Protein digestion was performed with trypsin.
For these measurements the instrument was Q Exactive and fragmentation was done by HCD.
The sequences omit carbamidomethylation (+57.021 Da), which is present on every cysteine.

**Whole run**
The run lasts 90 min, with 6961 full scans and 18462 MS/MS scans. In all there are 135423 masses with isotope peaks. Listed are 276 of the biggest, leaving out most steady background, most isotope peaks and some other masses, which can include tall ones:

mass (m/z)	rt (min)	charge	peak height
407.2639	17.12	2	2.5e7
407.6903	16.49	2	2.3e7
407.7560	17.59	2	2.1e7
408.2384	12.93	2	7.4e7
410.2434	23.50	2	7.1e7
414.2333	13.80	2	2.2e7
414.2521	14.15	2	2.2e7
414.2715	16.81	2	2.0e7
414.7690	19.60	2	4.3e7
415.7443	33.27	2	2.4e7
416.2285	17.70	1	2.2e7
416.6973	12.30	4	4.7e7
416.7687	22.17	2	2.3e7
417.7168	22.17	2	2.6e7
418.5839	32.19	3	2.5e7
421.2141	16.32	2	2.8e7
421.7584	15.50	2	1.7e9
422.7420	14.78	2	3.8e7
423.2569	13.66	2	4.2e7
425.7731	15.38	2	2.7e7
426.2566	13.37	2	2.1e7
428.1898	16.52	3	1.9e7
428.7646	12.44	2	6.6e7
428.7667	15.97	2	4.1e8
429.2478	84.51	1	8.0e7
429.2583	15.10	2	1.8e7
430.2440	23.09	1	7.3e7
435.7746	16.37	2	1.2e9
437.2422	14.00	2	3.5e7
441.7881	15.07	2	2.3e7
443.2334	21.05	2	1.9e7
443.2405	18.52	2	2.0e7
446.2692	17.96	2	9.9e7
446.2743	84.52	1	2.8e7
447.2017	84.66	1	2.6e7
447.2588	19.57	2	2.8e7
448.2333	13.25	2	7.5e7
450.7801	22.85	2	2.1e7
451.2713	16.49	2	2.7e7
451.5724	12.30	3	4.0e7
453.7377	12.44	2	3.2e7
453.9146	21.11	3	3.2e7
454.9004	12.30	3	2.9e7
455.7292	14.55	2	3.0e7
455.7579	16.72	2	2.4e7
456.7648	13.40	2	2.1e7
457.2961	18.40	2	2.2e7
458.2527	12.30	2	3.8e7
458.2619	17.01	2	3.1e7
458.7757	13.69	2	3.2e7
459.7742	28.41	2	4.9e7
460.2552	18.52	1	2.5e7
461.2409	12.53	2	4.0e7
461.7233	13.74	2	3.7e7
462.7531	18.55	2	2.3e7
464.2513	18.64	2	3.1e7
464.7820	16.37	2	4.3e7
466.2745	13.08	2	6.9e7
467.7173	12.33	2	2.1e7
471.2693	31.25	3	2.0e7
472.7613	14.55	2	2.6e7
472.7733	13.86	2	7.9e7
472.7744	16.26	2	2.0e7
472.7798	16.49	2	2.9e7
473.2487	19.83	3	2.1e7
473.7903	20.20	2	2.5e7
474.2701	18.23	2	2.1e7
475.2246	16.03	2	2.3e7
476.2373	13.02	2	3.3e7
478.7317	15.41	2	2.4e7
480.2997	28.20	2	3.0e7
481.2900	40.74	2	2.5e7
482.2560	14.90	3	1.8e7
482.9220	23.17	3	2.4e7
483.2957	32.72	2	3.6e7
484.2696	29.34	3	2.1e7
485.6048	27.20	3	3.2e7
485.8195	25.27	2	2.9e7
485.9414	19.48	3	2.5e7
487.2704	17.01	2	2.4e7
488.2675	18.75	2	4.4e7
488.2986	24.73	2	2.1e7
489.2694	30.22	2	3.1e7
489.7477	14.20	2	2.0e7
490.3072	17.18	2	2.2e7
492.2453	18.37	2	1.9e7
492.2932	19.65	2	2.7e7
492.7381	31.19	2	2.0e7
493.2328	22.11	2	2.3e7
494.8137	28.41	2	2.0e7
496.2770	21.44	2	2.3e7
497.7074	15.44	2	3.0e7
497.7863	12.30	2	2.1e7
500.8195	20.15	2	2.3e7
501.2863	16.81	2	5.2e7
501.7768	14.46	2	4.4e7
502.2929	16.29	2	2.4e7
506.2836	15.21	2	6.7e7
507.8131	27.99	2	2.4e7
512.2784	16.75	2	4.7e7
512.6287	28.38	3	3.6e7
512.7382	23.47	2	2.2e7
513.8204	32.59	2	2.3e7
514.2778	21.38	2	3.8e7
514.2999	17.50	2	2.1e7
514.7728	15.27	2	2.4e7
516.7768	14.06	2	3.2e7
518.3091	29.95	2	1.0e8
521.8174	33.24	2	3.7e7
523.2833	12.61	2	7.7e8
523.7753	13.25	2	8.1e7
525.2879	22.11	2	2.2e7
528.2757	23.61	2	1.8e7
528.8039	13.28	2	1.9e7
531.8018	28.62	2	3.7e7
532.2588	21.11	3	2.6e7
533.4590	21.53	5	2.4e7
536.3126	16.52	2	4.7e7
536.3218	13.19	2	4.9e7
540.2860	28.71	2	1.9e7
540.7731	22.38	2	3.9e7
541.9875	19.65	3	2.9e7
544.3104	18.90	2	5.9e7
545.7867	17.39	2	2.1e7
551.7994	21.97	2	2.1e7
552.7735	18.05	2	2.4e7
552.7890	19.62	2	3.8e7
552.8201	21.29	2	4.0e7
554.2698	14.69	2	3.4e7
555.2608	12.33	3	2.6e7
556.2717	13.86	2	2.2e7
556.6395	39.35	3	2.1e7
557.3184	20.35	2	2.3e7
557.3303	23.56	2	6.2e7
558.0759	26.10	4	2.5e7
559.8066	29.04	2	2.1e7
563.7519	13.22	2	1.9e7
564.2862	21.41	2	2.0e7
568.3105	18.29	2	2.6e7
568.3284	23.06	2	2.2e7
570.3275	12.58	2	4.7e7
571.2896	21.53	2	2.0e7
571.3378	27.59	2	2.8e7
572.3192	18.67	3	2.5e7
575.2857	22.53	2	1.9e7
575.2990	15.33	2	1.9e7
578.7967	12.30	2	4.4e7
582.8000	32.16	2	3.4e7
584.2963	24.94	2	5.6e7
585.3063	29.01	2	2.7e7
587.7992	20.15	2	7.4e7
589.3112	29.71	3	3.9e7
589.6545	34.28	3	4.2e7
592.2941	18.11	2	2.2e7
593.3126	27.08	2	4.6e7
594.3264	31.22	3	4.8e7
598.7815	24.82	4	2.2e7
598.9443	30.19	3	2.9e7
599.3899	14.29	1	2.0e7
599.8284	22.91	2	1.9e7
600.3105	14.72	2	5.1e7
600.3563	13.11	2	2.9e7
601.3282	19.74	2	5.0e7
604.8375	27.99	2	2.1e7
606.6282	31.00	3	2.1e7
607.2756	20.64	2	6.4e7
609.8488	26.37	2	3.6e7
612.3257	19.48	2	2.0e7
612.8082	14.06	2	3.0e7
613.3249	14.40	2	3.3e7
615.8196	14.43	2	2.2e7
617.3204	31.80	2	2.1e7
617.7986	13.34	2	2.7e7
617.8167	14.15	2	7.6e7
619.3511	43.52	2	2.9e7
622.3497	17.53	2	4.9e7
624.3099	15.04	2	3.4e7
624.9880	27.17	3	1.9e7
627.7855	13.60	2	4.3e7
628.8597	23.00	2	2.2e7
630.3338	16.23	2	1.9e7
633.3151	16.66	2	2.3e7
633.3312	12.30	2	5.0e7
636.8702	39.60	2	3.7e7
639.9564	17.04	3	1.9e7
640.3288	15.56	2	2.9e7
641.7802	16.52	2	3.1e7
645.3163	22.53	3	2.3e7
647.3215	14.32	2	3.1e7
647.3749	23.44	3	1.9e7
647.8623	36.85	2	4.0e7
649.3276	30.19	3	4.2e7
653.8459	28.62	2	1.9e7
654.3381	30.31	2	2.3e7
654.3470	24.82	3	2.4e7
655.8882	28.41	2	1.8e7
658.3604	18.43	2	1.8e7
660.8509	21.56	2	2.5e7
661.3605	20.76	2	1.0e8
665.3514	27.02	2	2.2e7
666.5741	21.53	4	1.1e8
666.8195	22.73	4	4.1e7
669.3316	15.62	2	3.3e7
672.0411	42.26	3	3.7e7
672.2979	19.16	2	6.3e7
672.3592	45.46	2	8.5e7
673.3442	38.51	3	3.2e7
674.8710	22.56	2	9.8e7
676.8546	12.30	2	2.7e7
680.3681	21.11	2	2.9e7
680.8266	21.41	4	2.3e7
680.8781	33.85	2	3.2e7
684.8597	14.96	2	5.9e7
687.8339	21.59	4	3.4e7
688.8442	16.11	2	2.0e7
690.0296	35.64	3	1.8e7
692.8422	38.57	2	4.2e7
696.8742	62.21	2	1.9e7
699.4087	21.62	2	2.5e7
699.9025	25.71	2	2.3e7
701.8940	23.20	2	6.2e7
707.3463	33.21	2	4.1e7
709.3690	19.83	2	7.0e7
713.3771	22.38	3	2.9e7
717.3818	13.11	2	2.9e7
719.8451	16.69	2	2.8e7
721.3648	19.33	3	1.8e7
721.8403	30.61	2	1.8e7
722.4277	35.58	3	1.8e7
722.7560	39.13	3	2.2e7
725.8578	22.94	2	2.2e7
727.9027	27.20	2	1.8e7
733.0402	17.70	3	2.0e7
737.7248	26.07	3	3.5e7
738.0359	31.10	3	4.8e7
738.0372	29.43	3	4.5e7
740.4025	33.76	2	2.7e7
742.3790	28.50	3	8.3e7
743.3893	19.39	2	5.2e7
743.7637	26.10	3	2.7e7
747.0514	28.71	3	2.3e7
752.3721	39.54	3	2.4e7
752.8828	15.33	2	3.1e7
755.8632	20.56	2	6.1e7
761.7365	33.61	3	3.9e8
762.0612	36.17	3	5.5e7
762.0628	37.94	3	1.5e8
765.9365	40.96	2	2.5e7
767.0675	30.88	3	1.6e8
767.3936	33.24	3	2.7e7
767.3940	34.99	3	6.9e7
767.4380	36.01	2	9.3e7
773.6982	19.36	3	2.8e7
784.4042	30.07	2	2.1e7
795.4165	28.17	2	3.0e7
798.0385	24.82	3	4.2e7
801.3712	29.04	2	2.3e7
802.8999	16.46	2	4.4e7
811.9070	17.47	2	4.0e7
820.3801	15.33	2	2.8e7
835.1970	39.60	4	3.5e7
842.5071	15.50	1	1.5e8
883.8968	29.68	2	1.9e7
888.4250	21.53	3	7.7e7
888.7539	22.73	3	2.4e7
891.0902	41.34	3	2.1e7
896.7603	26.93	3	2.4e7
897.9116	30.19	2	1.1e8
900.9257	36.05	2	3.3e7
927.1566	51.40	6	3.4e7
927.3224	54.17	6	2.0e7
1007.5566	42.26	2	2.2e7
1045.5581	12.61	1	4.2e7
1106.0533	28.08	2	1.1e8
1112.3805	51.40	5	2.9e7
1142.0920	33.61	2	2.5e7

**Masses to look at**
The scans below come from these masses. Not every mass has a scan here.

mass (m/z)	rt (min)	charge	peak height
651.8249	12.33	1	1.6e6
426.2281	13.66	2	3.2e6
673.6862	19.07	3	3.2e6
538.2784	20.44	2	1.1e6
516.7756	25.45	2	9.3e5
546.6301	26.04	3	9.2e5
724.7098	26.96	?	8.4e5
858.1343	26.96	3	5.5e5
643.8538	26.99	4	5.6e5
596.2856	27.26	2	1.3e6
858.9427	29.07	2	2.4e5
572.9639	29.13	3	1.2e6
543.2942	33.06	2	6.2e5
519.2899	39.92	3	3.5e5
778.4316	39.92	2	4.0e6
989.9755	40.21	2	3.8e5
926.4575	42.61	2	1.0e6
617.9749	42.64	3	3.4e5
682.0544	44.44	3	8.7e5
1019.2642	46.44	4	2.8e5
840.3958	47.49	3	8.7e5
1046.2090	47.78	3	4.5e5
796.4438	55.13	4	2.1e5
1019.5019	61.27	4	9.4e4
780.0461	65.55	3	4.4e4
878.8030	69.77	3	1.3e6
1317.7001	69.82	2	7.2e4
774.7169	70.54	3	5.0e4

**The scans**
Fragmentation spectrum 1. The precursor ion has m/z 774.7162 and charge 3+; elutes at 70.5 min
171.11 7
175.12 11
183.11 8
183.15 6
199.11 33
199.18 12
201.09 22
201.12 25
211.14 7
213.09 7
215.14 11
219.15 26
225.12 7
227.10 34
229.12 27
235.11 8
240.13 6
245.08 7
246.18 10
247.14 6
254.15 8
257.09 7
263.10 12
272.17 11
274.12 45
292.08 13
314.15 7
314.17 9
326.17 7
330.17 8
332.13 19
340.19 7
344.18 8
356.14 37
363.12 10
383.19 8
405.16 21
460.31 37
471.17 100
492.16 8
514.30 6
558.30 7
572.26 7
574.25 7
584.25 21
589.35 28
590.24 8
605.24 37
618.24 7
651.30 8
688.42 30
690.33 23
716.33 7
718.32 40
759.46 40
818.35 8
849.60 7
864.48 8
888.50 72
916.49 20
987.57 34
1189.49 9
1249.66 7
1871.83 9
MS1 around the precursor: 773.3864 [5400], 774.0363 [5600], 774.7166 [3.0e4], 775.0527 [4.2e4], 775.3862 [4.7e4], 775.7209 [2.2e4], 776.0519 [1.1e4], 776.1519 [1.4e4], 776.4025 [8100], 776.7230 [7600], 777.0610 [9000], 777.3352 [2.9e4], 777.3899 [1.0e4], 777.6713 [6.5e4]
Assignment: LCMAELPEEDFVEAVETLVK (prob. 0.99)
Peak identities:
246.18,y2
274.12,b2
314.17,internal-AEL
326.17,internal-ETL-18
330.17,internal-VET
332.13,internal-MAE
340.19,internal-ELP
344.18,internal-ETL
356.14,internal-PEE
363.12,internal-CMA
405.16,b3
460.31,y4
471.17,internal-PEED
492.16,internal-CMAE
589.35,y5
605.24,b5
618.24,internal-PEEDF
688.42,y6
690.33,a6
718.32,b6
759.46,y7
888.50,y8
987.57,y9
1249.66,y11

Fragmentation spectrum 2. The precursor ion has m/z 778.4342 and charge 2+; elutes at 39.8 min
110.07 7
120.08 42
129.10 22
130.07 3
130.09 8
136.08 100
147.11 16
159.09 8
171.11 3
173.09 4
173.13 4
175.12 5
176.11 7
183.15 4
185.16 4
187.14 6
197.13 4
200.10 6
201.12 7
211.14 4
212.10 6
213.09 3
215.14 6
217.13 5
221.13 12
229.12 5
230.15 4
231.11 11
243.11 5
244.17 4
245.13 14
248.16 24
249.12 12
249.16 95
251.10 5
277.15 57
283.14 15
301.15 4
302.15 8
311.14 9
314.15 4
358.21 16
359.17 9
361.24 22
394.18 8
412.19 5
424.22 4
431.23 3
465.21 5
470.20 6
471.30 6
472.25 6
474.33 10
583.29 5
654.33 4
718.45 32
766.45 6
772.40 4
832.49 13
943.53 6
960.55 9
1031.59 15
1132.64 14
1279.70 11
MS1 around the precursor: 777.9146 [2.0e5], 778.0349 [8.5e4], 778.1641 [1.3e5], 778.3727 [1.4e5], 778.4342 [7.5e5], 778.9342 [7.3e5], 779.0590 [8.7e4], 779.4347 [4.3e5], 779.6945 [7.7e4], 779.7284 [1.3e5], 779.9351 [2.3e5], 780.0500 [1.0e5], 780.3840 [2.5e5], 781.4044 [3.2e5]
Assignment: IYFTAQNPFIITK (prob. 0.99)
Peak identities:
120.08,F immonium
129.10,y1-18
130.09,y1-17
136.08,Y immonium
147.11,y1
173.09,internal-TA
187.14,internal-IT-28
197.13,internal-IT-18
200.10,internal-AQ
212.10,internal-NP
215.14,internal-IT
217.13,internal-PF-28
221.13,internal-FT-28
230.15,y2-18
231.11,internal-FT-18
243.11,internal-QN
245.13,internal-PF
248.16,y2
249.12,internal-FT
249.16,a2
277.15,b2
283.14,internal-YF-28
301.15,internal-TAQ
311.14,internal-YF
314.15,internal-AQN
358.21,internal-PFI
359.17,internal-NPF
361.24,y3
394.18,internal-YFT-18
412.19,internal-YFT
424.22,b3
471.30,internal-PFII
472.25,internal-NPFI
474.33,y4
718.45,y6
832.49,y7
943.53,y8-17
960.55,y8
1031.59,y9
1132.64,y10
1279.70,y11

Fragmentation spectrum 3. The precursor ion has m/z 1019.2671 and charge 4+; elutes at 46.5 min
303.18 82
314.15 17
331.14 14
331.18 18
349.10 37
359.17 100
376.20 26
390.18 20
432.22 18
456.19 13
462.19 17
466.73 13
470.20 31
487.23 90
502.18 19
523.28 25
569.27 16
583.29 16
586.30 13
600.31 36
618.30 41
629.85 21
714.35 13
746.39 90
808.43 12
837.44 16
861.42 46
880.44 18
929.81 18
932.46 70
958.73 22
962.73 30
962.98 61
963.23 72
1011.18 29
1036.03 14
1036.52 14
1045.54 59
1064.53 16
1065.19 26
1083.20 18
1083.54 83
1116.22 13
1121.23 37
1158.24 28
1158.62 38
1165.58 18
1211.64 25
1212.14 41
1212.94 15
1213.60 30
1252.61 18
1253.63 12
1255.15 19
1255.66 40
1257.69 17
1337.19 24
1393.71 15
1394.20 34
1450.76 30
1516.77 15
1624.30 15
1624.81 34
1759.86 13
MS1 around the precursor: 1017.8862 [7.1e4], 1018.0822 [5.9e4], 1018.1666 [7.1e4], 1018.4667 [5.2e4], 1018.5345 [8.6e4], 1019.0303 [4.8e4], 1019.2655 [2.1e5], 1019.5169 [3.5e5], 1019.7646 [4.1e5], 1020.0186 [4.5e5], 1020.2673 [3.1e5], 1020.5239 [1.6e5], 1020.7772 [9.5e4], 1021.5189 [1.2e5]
Assignment: INPNFQIGCMINYSPVRPLTPSSDDVLLADKWEQR (prob. 0.90)
Peak identities:
303.18,y2
331.14,internal-IGC
349.10,internal-GCM
359.17,internal-PNF
390.18,internal-NFQ
432.22,y3
462.19,internal-IGCM
466.73,y7^2
487.23,internal-PNFQ
502.18,internal-PSSDD
523.28,y8^2
569.27,b5-17
586.30,b5
600.31,internal-PNFQI
618.30,y4
746.39,y5
861.42,y6
932.46,y7
1045.54,y8
1083.20,y28^3
1158.62,y9
1211.64,y21^2
1212.14,y21^2+i
1255.15,y22^2
1255.66,y22^2+i
1257.69,y10
1393.71,y24^2
1394.20,y24^2+i
1624.30,y28^2
1624.81,y28^2+i

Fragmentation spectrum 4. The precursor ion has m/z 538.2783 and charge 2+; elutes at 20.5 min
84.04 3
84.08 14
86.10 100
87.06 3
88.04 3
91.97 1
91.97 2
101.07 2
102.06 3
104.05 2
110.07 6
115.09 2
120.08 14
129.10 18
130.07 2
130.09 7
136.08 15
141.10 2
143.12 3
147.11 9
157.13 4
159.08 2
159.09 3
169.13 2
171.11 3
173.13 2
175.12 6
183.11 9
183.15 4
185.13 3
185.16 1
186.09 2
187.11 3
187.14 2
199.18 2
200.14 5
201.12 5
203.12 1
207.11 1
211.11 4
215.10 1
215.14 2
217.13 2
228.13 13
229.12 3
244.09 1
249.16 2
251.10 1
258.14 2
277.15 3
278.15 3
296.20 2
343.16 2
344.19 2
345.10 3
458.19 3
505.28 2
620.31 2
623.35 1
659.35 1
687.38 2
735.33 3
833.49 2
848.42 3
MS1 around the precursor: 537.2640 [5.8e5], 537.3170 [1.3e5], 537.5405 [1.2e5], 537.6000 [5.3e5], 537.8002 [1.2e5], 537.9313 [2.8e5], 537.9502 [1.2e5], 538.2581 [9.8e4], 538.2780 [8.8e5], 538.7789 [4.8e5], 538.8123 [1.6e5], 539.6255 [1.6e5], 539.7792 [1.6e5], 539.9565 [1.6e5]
Assignment: INIDDNIMK (prob. 0.99)
Peak identities:
84.08,K-17 immonium
86.10,L/I immonium
87.06,N immonium
88.04,D immonium
104.05,M immonium
129.10,y1-18
130.09,y1-17
147.11,y1
200.14,a2
201.12,internal-ID-28
211.11,b2-17
228.13,b2
229.12,internal-ID
278.15,y2
343.16,internal-NID
345.10,internal-DDN
458.19,internal-NIDD
505.28,y4
620.31,y5
735.33,y6
848.42,y7

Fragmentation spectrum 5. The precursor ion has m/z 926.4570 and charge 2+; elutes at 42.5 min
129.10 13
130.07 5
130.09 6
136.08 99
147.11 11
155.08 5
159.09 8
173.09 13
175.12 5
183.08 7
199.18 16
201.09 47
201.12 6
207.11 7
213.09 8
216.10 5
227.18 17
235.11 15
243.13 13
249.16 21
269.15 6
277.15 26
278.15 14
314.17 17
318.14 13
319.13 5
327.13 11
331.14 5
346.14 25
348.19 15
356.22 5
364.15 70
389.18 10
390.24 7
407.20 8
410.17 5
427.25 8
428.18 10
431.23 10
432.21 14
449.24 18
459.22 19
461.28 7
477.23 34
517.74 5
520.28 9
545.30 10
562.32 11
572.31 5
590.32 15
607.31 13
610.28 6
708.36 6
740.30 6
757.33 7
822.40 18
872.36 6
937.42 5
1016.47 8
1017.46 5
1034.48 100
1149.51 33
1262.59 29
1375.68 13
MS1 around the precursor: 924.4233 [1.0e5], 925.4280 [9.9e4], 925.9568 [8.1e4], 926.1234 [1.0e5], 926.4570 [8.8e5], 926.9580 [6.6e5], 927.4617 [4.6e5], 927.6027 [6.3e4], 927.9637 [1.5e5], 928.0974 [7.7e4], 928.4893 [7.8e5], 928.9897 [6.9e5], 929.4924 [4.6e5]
Assignment: EAYLLLDPDNTSLEMK (prob. 0.99)
Peak identities:
129.10,y1-18
130.09,y1-17
136.08,Y immonium
147.11,y1
173.09,a2
183.08,b2-18
199.18,internal-LL-28
201.09,b2
201.12,internal-SL
207.11,internal-AY-28
213.09,internal-DP
216.10,internal-NT
227.18,internal-LL
235.11,internal-AY
243.13,internal-LE
249.16,internal-YL-28
277.15,internal-YL
278.15,y2
327.13,internal-PDN
346.14,b3-18
348.19,internal-AYL
364.15,b3
389.18,y3-18
390.24,internal-YLL
407.20,y3
428.18,internal-PDNT
449.24,a4
459.22,b4-18
461.28,internal-AYLL
477.23,b4
517.74,y9^2
520.28,y4
562.32,a5
572.31,b5-18
590.32,b5
607.31,y5
708.36,y6
822.40,y7
937.42,y8
1016.47,y9-18
1017.46,y9-17
1034.48,y9
1149.51,y10
1262.59,y11
1375.68,y12

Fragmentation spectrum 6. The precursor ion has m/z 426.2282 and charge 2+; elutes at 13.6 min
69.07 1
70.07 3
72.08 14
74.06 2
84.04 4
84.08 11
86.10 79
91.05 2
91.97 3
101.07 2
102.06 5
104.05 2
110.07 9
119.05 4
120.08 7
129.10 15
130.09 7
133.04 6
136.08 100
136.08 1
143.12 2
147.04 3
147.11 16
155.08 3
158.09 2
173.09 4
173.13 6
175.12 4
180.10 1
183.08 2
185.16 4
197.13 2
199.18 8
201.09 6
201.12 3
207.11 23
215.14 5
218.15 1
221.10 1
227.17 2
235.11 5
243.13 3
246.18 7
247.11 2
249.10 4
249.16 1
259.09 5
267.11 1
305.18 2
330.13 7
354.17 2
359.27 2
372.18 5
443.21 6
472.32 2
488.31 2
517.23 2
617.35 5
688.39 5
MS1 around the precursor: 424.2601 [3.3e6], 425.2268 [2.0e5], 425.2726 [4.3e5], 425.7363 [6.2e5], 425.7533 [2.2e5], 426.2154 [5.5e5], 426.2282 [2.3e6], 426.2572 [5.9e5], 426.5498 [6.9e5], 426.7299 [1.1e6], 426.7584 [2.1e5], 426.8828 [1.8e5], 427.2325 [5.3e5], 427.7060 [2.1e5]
Assignment: YAEELVK (prob. 0.95)
Peak identities:
72.08,V immonium
84.04,E-18 immonium
84.08,K-17 immonium
86.10,L/I immonium
102.06,E immonium
129.10,y1-18
130.09,y1-17
136.08,Y immonium
147.11,y1
173.09,internal-AE-28
183.08,internal-AE-18
201.09,internal-AE
207.11,a2
215.14,internal-EL-28
235.11,b2
243.13,internal-EL
246.18,y2
259.09,internal-EE
330.13,internal-AEE
354.17,internal-EEL-18
359.27,y3
372.18,internal-EEL
443.21,internal-AEEL
488.31,y4
617.35,y5
688.39,y6

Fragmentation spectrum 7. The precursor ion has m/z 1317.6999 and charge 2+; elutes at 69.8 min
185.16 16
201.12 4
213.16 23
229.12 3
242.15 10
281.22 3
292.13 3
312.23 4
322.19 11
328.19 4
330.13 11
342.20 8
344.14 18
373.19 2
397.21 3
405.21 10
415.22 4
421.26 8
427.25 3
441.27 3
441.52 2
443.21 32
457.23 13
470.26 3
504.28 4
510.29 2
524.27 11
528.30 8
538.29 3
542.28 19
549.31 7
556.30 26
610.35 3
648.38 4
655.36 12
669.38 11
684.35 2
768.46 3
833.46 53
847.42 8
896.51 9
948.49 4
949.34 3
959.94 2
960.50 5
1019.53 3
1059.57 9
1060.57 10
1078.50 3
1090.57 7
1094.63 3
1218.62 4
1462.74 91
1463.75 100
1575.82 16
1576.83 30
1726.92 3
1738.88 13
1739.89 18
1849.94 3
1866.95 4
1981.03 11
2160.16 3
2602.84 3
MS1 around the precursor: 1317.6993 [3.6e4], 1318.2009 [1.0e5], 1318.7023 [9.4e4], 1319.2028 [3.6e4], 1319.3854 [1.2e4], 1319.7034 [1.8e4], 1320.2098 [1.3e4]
Assignment: VLVDDILQYLPFQAADGQVQVFR (prob. 0.99)
Peak identities:
185.16,a2
201.12,internal-DI-28
213.16,b2
229.12,internal-DI
242.15,internal-LQ
292.13,internal-QY
312.23,b3
322.19,y2
328.19,internal-LVD
330.13,internal-VDD
342.20,internal-DIL
344.14,internal-DDI
373.19,internal-PFQ
405.21,internal-LQY
421.26,y3
427.25,b4
443.21,internal-LVDD
457.23,internal-DDIL
470.26,internal-DILQ
524.27,b5-18
542.28,b5
549.31,y4
648.38,y5
655.36,b6
833.46,y7
896.51,b8
948.49,y8
1019.53,y9
1059.57,b9
1060.57,b9+i
1090.57,y10
1218.62,y11
1462.74,y13
1463.75,y13+i
1575.82,y14
1576.83,y14+i
1738.88,y15
1739.89,y15+i
1849.94,y16-17
1866.95,y16

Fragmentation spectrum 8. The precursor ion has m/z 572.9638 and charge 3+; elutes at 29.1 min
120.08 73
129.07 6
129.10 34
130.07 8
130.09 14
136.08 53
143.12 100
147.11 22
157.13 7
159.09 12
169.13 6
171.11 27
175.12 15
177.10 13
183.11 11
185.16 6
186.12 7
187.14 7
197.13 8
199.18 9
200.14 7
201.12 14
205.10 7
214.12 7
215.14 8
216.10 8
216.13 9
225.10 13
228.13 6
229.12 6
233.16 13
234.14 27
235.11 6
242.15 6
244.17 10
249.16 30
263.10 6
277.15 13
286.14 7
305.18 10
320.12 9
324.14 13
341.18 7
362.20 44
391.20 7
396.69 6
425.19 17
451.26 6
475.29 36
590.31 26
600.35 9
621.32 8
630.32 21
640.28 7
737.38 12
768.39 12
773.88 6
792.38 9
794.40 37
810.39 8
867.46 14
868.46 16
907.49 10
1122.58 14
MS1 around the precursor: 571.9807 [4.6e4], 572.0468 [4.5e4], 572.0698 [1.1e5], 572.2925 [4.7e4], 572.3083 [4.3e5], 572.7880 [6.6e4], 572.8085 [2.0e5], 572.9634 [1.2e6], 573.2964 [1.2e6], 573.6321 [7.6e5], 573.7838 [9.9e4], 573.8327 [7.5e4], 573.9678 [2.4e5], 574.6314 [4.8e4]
Assignment: GLTWHSQLGFDIGASK (prob. 0.99)
Peak identities:
120.08,F immonium
129.07,internal-GA
129.10,y1-18
130.09,y1-17
143.12,a2
147.11,y1
159.09,W immonium
171.11,b2
177.10,internal-GF-28
187.14,internal-LT-28
197.13,internal-LT-18
201.12,internal-DI-28
205.10,internal-GF
215.14,internal-LT
216.10,internal-SQ
216.13,y2-18
225.10,internal-HS
229.12,internal-DI
234.14,y2
235.11,internal-FD-28
242.15,internal-QL
244.17,a3
263.10,internal-FD
286.14,internal-DIG
305.18,y3
320.12,internal-GFD
324.14,internal-WH
362.20,y4
396.69,b7-18^2
425.19,internal-TWH
475.29,y5
590.31,y6
621.32,y12-18^2
630.32,y12^2
737.38,y7
773.88,y14^2
792.38,b7-18
794.40,y8
810.39,b7
907.49,y9
1122.58,y11

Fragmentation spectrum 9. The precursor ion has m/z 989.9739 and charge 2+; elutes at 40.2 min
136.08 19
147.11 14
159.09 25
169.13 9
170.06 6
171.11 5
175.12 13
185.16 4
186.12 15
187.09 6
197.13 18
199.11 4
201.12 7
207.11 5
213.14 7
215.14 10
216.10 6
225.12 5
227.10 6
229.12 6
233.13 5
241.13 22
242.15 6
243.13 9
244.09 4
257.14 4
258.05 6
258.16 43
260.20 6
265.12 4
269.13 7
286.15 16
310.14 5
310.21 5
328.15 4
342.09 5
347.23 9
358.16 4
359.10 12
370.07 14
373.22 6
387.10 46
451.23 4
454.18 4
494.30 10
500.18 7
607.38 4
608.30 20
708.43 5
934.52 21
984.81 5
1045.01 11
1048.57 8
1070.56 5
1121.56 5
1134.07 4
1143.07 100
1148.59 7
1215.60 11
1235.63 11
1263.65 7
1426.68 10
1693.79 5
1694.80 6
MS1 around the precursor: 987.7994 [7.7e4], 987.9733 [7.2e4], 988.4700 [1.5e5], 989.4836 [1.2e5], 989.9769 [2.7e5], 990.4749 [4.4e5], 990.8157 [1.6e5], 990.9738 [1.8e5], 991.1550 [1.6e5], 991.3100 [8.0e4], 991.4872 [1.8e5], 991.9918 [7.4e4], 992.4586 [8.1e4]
Assignment: WVEDDASQNPETLFSIK (prob. 0.99)
Peak identities:
147.11,y1
159.09,W immonium
258.16,a2
260.20,y2
286.15,b2
310.14,internal-PET-18
328.15,internal-PET
347.23,y3
494.30,y4
607.38,y5
708.43,y6
934.52,y8
1048.57,y9
1263.65,y11
1693.79,y15
1694.80,y15+i

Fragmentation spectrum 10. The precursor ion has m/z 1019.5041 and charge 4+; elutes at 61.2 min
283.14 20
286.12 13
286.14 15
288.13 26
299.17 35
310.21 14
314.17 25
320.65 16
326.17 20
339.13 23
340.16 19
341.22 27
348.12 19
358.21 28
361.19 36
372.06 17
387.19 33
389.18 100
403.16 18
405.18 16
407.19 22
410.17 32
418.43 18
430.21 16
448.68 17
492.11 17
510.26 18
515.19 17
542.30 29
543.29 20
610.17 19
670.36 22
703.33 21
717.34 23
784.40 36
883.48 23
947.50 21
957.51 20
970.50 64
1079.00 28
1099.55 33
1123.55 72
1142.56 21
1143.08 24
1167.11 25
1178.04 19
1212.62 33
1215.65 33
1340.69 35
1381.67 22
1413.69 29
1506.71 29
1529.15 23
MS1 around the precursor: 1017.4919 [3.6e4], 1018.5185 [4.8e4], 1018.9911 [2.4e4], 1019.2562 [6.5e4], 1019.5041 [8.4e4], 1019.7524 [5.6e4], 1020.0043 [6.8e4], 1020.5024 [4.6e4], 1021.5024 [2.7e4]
Assignment: TASFLGQPFIWCMLHNFGGNHGLFGALESVNQGPAAAR at M+2 (prob. 0.80)
Peak identities:
283.14,internal-GQP
299.17,internal-LGQ
314.17,internal-ALE
358.21,internal-PFI
389.18,b4-18
407.19,b4
430.21,internal-GQPF
542.30,y6
670.36,y7
784.40,y8
883.48,y9
970.50,y10
1099.55,y11
1123.55,y31^3
1142.56,y23^2
1212.62,y12
1340.69,y14

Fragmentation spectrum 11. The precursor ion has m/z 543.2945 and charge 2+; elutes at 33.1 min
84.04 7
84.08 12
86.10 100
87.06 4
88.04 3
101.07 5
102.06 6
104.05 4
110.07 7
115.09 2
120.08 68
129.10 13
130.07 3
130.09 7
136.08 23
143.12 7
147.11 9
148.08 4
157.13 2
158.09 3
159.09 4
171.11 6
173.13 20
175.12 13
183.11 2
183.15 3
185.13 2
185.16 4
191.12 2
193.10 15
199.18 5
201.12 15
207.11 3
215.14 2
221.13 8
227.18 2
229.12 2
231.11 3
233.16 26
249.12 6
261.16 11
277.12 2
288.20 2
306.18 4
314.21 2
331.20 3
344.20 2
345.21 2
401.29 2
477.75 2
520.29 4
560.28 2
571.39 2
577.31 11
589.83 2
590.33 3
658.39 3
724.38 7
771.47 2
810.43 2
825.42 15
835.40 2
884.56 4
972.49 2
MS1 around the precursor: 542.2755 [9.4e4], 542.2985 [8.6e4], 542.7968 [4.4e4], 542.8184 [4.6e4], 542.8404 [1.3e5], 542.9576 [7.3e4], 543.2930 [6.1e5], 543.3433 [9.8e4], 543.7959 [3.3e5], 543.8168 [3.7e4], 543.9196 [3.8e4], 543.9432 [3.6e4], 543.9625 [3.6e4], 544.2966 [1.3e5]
Assignment: IFTFGPTFR (prob. 0.99)
Peak identities:
86.10,L/I immonium
120.08,F immonium
158.09,y1-17
175.12,y1
221.13,internal-FT-28
231.11,internal-FT-18
233.16,a2
249.12,internal-FT
261.16,b2
344.20,b3-18
477.75,y8-18^2
520.29,y4
560.28,y5-17
577.31,y5
724.38,y6
825.42,y7
972.49,y8

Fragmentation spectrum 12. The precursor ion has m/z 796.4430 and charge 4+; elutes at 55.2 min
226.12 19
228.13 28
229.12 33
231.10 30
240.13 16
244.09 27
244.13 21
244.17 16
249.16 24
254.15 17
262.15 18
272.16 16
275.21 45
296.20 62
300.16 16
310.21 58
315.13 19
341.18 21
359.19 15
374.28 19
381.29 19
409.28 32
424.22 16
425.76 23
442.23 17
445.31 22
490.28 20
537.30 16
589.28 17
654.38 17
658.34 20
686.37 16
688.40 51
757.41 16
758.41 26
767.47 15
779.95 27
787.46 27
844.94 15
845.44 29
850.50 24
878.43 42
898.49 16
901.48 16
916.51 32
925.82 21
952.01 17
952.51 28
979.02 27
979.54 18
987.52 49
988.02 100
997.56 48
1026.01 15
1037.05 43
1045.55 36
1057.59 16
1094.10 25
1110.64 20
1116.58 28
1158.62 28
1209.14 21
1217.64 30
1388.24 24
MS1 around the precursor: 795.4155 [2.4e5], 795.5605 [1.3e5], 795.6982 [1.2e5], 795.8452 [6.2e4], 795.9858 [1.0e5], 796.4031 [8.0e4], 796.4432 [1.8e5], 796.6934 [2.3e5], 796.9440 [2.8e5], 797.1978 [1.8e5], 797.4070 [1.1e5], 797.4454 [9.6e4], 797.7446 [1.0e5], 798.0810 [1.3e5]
Assignment: unidentified

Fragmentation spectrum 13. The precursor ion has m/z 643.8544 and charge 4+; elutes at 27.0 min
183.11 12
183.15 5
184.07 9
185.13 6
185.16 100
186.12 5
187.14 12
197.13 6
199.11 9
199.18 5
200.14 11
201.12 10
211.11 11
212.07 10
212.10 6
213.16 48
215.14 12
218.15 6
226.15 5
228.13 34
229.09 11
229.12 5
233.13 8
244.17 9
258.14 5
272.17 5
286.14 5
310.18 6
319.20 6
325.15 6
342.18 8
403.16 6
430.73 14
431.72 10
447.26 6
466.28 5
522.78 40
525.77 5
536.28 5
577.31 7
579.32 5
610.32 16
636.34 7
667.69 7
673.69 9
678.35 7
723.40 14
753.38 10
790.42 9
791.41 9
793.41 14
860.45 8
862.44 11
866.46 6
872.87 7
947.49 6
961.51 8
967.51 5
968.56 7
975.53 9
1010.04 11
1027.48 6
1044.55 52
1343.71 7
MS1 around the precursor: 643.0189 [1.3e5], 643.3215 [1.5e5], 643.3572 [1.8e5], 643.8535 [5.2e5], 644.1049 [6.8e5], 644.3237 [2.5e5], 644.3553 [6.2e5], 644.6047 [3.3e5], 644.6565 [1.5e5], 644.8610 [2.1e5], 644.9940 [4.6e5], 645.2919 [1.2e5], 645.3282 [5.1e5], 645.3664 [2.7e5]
Assignment: LVLNNPTLQHVDAIPSHLYQTAK (prob. 0.99)
Peak identities:
185.13,internal-AI
185.16,a2
187.14,internal-TL-28
197.13,internal-TL-18
199.11,internal-PT
200.14,y2-18
201.12,y2-17
212.10,internal-NP
213.16,b2
215.14,internal-TL
218.15,y2
228.13,internal-LN
229.09,internal-NN
286.14,internal-VDA
319.20,y3
342.18,internal-LNN
430.73,y7^2
447.26,y4
522.78,y9^2
577.31,internal-PTLQH
579.32,y10^2
610.32,y5
673.69,y18^3
723.40,y6
790.42,y14^2
947.49,y8
961.51,y17^2
1010.04,y18^2
1044.55,y9

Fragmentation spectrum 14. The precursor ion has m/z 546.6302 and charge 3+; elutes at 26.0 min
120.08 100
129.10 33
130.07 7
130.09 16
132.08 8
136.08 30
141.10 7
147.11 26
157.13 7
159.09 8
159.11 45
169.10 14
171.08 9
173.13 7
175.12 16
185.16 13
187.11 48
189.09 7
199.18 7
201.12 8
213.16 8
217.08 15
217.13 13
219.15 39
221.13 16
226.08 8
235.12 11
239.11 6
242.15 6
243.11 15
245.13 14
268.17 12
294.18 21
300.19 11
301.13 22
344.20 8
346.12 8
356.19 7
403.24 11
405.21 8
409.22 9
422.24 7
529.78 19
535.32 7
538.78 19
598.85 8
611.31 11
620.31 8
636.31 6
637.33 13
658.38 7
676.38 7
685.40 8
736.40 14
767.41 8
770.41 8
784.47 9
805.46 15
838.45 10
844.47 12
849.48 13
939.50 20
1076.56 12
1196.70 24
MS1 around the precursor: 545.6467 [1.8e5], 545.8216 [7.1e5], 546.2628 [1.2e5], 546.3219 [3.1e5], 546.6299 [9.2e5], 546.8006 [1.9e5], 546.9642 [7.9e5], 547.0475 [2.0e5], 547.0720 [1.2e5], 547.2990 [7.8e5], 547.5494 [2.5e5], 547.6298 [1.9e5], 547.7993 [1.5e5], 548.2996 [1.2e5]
Assignment: VSVIYHTATMLQFK (prob. 0.99)
Peak identities:
120.08,F immonium
129.10,y1-18
130.09,y1-17
136.08,Y immonium
147.11,y1
159.11,a2
169.10,b2-18
185.16,internal-VI-28
187.11,b2
213.16,internal-VI
239.11,internal-HT
242.15,internal-LQ
268.17,y4^2
294.18,y2
300.19,internal-SVI
301.13,internal-YH
405.21,y3-17
422.24,y3
529.78,y9-18^2
535.32,y4
538.78,y9^2
611.31,y10-18^2
620.31,y10^2
767.41,y6
838.45,y7
939.50,y8
1076.56,y9

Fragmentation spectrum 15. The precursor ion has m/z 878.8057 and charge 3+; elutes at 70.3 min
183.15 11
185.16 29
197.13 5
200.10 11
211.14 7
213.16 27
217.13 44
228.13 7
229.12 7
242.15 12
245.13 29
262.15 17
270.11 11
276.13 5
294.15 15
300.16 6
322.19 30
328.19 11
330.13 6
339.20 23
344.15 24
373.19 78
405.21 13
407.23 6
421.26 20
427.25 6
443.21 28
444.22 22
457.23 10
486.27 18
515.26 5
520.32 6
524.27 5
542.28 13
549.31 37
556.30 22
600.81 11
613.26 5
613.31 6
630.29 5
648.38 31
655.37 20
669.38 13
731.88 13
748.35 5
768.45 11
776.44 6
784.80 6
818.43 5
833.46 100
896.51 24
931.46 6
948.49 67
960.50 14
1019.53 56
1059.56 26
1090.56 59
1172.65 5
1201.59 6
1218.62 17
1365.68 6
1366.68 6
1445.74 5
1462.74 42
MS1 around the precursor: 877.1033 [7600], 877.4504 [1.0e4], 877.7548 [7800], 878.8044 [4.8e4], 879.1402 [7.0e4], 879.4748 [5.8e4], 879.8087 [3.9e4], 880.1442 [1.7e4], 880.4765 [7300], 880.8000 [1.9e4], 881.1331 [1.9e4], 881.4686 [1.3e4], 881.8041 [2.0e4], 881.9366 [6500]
The same neutral mass as scan 7, at another charge. Shared peaks include that scan's y4, y5, y7, y8, y9, y10, y11 and y13.
Assignment: VLVDDILQYLPFQAADGQVQVFR (prob. 0.99)
Peak identities:
183.15,internal-LP-28
185.16,a2
200.10,internal-QA
211.14,internal-LP
213.16,b2
217.13,internal-PF-28
228.13,internal-QV
229.12,internal-DI
242.15,internal-LQ
245.13,internal-PF
276.13,internal-FQ
322.19,y2
328.19,internal-LVD
330.13,internal-VDD
344.15,internal-DDI
373.19,internal-PFQ
405.21,internal-LQY
421.26,y3
427.25,b4
443.21,internal-LVDD
444.22,internal-PFQA
457.23,internal-DDIL
486.27,internal-LPFQ
515.26,internal-PFQAA
524.27,b5-18
542.28,b5
549.31,y4
600.81,y11-18^2
630.29,internal-PFQAAD
648.38,y5
655.37,b6
731.88,y13^2
768.45,b7
776.44,y6
833.46,y7
896.51,b8
931.46,y8-17
948.49,y8
1019.53,y9
1059.56,b9
1090.56,y10
1172.65,b10
1201.59,y11-17
1218.62,y11
1365.68,y12
1366.68,y12+i
1462.74,y13

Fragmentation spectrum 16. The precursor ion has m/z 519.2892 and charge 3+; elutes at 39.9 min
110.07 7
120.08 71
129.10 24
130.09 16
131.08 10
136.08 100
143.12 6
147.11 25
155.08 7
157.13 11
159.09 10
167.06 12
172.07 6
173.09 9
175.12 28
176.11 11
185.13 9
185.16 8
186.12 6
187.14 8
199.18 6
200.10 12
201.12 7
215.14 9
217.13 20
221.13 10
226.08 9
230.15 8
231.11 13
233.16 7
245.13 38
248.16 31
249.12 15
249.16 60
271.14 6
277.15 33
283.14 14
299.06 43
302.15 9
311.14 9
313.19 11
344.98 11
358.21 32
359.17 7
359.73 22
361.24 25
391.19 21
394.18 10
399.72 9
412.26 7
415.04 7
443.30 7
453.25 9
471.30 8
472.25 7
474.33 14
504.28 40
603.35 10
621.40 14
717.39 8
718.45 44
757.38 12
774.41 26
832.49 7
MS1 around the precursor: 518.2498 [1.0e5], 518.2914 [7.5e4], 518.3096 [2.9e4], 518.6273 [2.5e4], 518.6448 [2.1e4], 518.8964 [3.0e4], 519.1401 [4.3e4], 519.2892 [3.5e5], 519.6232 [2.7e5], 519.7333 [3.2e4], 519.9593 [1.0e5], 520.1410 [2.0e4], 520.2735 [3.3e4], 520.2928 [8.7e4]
The same neutral mass as scan 2, at another charge and at about the same time. Recurring here: that scan's b2, y1, y2, y3, y4, y6 and y7.
Assignment: IYFTAQNPFIITK (prob. 0.99)
Peak identities:
120.08,F immonium
129.10,y1-18
130.09,y1-17
136.08,Y immonium
147.11,y1
155.08,internal-TA-18
173.09,internal-TA
187.14,internal-IT-28
200.10,internal-AQ
215.14,internal-IT
217.13,internal-PF-28
221.13,internal-FT-28
230.15,y2-18
231.11,internal-FT-18
245.13,internal-PF
248.16,y2
249.12,internal-FT
249.16,a2
277.15,b2
283.14,internal-YF-28
311.14,internal-YF
358.21,internal-PFI
359.17,internal-NPF
359.73,y6^2
361.24,y3
471.30,internal-PFII
472.25,internal-NPFI
474.33,y4
621.40,y5
718.45,y6
832.49,y7

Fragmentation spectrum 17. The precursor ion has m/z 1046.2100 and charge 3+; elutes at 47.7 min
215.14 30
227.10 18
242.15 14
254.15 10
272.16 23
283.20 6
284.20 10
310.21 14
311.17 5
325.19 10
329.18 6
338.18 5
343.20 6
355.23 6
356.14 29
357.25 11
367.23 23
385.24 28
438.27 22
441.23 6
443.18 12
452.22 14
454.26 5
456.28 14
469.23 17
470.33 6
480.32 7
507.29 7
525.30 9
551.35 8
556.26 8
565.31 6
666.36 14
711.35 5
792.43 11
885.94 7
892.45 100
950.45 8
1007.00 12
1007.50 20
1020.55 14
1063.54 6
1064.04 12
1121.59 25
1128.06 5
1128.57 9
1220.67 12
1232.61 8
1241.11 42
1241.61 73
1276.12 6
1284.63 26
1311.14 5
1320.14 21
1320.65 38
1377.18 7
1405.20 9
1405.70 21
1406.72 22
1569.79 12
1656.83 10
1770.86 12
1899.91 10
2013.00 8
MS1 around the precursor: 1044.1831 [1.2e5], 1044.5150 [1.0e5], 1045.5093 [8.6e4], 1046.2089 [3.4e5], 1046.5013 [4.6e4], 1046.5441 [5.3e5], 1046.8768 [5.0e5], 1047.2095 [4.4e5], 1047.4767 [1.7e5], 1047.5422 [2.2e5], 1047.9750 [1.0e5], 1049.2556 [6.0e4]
Assignment: ITIGLASPEEILENSYGEVTKPETINYR (prob. 0.99)
Peak identities:
215.14,b2
227.10,internal-PE
242.15,internal-GLA
254.15,internal-TIG-18
272.16,internal-TIG
284.20,internal-IGL
310.21,b3-18
311.17,internal-TIN-18
329.18,internal-TIN
338.18,y2
355.23,internal-IGLA
356.14,internal-PEE
357.25,a4
367.23,b4-18
385.24,b4
441.23,internal-PETI
443.18,internal-SPEE
452.22,y3
469.23,internal-PEEI
480.32,b5-18
551.35,b6-18
565.31,y4
666.36,y5
711.35,internal-PEEILE
885.94,y15^2
892.45,y7
950.45,y16^2
1007.00,y17^2
1007.50,y17^2+i
1020.55,y8
1063.54,y18^2
1064.04,y18^2+i
1121.59,y9
1128.06,y19^2
1128.57,y19^2+i
1220.67,y10
1232.61,y21-17^2
1241.11,y21^2
1241.61,y21^2+i
1276.12,y22-17^2
1284.63,y22^2
1311.14,y23-18^2
1320.14,y23^2
1320.65,y23^2+i
1405.20,y25^2
1405.70,y25^2+i
1406.72,y12
1569.79,y13
1656.83,y14
1770.86,y15
1899.91,y16
2013.00,y17

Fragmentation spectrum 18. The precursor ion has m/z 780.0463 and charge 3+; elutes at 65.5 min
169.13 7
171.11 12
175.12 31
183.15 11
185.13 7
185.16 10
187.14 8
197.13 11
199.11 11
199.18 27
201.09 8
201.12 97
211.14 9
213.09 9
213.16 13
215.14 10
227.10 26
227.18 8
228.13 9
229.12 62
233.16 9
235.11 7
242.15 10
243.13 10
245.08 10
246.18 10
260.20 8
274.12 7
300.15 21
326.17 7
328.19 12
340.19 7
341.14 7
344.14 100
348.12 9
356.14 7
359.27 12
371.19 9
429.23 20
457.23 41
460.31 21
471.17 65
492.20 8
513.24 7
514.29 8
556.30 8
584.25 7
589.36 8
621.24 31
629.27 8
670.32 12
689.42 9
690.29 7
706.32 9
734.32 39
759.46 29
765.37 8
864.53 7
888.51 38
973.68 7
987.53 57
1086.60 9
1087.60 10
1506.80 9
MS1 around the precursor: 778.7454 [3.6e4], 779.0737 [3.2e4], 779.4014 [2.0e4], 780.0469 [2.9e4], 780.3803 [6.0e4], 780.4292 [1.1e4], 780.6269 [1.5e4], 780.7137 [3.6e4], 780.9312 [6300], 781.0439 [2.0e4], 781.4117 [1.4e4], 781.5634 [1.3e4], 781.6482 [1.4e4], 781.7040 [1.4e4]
Relative to scan 1, this peptide measures about 15.99 Da heavier. Recurring here: scan 1's b2, y2, y4, y5, y7 and y8. Shifted by that mass: that scan's b5 to 621.24, b6 to 734.32.
Assignment: LCM[Oxidation]AELPEEDFVEAVETLVK (prob. 0.99)
Peak identities:
246.18,y2
274.12,b2
359.27,y3
460.31,y4
492.20,b4
589.36,y5
621.24,b5
670.32,b6-64
706.32,a6
734.32,b6
759.46,y7
888.51,y8

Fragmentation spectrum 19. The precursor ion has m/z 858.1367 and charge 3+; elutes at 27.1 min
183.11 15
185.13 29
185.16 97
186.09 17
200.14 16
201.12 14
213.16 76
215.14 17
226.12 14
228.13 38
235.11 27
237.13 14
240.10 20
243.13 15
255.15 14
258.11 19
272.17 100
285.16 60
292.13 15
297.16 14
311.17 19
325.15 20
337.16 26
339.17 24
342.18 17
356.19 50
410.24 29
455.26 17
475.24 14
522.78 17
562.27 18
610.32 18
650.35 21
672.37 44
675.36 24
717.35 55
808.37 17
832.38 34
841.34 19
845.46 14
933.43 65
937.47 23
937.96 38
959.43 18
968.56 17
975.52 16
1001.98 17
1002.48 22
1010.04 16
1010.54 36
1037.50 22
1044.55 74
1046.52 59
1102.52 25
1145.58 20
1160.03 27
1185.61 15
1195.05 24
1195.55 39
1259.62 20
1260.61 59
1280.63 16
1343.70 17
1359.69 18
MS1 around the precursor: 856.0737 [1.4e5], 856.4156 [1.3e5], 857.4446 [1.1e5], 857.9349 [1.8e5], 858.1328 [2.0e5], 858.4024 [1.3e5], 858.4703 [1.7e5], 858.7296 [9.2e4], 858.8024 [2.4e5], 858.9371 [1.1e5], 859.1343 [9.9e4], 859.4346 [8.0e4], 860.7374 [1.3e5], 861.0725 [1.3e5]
The same neutral mass as scan 13, at another charge and at about the same time. Recurring here: that scan's b2, y5, y9, y9^2 and y18^2.
Assignment: LVLNNPTLQHVDAIPSHLYQTAK (prob. 0.60)
Peak identities:
185.16,a2
200.14,y2-18
201.12,y2-17
213.16,b2
522.78,y9^2
610.32,y5
1010.04,y18^2
1010.54,y18^2+i
1044.55,y9
1343.70,y12

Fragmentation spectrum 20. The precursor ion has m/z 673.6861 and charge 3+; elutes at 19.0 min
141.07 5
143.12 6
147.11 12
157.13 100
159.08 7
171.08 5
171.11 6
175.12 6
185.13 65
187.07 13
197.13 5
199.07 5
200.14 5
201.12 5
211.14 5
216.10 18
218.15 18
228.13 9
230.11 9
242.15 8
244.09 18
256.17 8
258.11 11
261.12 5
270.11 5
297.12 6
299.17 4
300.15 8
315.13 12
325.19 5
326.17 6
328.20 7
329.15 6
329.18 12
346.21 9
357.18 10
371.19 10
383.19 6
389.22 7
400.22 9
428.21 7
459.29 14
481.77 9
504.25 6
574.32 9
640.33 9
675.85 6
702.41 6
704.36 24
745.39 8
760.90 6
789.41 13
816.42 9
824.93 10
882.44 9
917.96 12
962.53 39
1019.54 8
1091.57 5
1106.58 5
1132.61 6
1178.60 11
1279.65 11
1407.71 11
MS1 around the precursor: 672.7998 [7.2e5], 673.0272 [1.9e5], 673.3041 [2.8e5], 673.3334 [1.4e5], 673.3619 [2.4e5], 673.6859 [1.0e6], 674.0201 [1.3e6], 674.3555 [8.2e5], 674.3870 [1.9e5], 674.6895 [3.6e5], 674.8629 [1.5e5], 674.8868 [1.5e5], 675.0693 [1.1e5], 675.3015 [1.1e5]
Assignment: EAGLAINGKNM[Oxidation]AMTANIRK (prob. 0.25); AIATGTVAN[Deamidated]LSTGPEPPFFK (prob. 0.05)
Peak identities, assuming the first:
147.11,y1
200.14,y3-17^2
230.11,a3
258.11,b3
371.19,b4
675.85,y12^2
702.41,y6
789.41,y14^2
816.42,y7-17
824.93,y15^2

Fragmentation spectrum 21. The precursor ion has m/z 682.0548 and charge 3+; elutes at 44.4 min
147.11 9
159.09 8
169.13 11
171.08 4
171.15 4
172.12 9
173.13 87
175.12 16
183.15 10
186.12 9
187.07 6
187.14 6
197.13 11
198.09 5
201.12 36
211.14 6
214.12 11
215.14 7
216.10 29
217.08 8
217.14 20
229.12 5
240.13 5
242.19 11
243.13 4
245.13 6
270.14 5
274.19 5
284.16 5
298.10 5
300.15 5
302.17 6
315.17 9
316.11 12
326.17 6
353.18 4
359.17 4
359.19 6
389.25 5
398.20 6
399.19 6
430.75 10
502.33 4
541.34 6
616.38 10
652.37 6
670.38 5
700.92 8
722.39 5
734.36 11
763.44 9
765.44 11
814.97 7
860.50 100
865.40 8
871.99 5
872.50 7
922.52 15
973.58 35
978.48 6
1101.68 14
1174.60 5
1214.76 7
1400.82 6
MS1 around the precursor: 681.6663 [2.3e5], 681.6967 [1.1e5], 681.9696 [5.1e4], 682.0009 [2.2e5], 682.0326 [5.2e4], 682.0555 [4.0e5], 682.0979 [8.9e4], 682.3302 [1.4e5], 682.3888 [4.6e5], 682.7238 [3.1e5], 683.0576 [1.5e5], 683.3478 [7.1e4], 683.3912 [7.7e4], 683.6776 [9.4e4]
Assignment: SLTNVEGELKLPFNLTLR (prob. 0.99)
Peak identities:
173.13,a2
175.12,y1
183.15,internal-LP-28
186.12,y3-18^2
187.07,internal-EG
187.14,internal-LT-28
197.13,internal-LT-18
198.09,internal-TN-18
201.12,b2
211.14,internal-LP
214.12,internal-NV
215.14,internal-LT
216.10,internal-TN
229.12,internal-VE
242.19,internal-LK
243.13,internal-EL
245.13,internal-PF
284.16,b3-18
298.10,internal-EGE-18
300.15,internal-GEL
302.17,b3
315.17,internal-TNV
316.11,internal-EGE
359.17,internal-PFN
389.25,y3
398.20,b4-18
399.19,b4-17
430.75,y7^2
502.33,y4
616.38,y5
700.92,y12^2
763.44,y6
765.44,y13^2
814.97,y14^2
860.50,y7
871.99,y15^2
872.50,y15^2+i
922.52,y16^2
973.58,y8
1101.68,y9
1214.76,y10
1400.82,y12

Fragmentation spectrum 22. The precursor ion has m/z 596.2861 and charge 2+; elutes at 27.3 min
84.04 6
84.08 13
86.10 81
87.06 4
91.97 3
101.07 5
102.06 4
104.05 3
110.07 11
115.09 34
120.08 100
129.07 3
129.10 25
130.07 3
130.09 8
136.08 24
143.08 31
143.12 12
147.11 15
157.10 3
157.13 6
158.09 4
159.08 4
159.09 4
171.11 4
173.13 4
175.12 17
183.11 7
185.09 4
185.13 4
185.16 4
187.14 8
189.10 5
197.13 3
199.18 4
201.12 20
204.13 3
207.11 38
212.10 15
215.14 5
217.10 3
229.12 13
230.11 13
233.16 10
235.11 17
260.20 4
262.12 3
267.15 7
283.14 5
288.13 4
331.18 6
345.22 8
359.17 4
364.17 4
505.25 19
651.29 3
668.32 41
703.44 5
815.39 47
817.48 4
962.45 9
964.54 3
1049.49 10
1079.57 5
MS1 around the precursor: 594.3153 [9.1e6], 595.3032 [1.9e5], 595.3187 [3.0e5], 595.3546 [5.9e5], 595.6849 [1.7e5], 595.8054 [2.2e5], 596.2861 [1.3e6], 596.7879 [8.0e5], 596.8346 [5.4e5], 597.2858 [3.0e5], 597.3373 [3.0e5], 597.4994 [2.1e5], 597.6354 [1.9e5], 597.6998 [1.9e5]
Assignment: AASFFYCGLR (prob. 0.75)
Peak identities:
86.10,L/I immonium
115.09,a2
120.08,F immonium
136.08,Y immonium
143.08,b2
143.12,internal-GL-28
158.09,y1-17
159.08,internal-AS
171.11,internal-GL
175.12,y1
207.11,internal-SF-28
212.10,b3-18
217.10,internal-SF-18
230.11,b3
235.11,internal-SF
345.22,y3
359.17,b4-18
505.25,y4
651.29,y5-17
668.32,y5
815.39,y6
962.45,y7
1049.49,y8

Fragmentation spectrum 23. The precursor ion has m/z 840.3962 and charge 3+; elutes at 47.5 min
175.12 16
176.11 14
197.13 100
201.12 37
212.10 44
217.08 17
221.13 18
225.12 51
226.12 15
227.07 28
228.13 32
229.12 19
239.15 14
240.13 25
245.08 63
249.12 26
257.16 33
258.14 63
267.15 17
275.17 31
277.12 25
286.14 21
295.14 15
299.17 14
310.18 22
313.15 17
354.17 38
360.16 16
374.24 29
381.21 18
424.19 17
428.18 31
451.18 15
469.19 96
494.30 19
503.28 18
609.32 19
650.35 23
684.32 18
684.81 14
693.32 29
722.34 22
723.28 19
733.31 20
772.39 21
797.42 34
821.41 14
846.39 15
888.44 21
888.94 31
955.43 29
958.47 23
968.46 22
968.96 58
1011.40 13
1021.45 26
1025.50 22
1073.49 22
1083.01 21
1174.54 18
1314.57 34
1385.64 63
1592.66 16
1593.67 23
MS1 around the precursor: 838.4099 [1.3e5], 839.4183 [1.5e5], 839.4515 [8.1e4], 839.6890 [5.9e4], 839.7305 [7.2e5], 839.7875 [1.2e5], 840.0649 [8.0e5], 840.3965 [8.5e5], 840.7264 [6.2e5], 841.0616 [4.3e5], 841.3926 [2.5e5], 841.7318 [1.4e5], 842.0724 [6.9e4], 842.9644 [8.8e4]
Assignment: FTSEEEINALPNTDWYDLAYK (prob. 0.99)
Peak identities:
221.13,a2
249.12,b2
299.17,internal-INA
310.18,y2
313.15,internal-PNT
381.21,y3
428.18,internal-PNTD
494.30,y4
609.32,y5
684.32,y11-18^2
684.81,y11-17^2
693.32,y11^2
723.28,b6
772.39,y6
958.47,y7
1021.45,b9
1073.49,y8
1174.54,y9
1385.64,y11

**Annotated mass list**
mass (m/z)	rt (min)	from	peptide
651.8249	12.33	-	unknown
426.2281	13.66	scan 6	YAEELVK
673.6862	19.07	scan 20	EAGLAINGKNM[Oxidation]AMTANIRK (only a guess)
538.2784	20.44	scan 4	INIDDNIMK
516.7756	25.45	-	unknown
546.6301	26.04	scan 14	VSVIYHTATMLQFK
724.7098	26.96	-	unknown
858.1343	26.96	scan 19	LVLNNPTLQHVDAIPSHLYQTAK (uncertain)
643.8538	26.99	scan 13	LVLNNPTLQHVDAIPSHLYQTAK
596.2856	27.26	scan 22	AASFFYCGLR (uncertain)
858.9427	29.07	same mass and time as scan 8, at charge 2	GLTWHSQLGFDIGASK
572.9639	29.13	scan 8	GLTWHSQLGFDIGASK
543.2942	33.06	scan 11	IFTFGPTFR
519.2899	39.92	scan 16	IYFTAQNPFIITK
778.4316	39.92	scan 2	IYFTAQNPFIITK
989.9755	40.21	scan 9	WVEDDASQNPETLFSIK
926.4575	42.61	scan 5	EAYLLLDPDNTSLEMK
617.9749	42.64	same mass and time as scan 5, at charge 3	EAYLLLDPDNTSLEMK
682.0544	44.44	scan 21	SLTNVEGELKLPFNLTLR
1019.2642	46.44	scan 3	INPNFQIGCMINYSPVRPLTPSSDDVLLADKWEQR
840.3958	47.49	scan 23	FTSEEEINALPNTDWYDLAYK
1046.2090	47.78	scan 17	ITIGLASPEEILENSYGEVTKPETINYR
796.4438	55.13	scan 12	unknown
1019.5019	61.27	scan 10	TASFLGQPFIWCMLHNFGGNHGLFGALESVNQGPAAAR at M+2 (uncertain)
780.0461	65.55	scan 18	LCM[Oxidation]AELPEEDFVEAVETLVK
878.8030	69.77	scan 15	VLVDDILQYLPFQAADGQVQVFR
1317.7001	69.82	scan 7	VLVDDILQYLPFQAADGQVQVFR
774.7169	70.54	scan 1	LCMAELPEEDFVEAVETLVK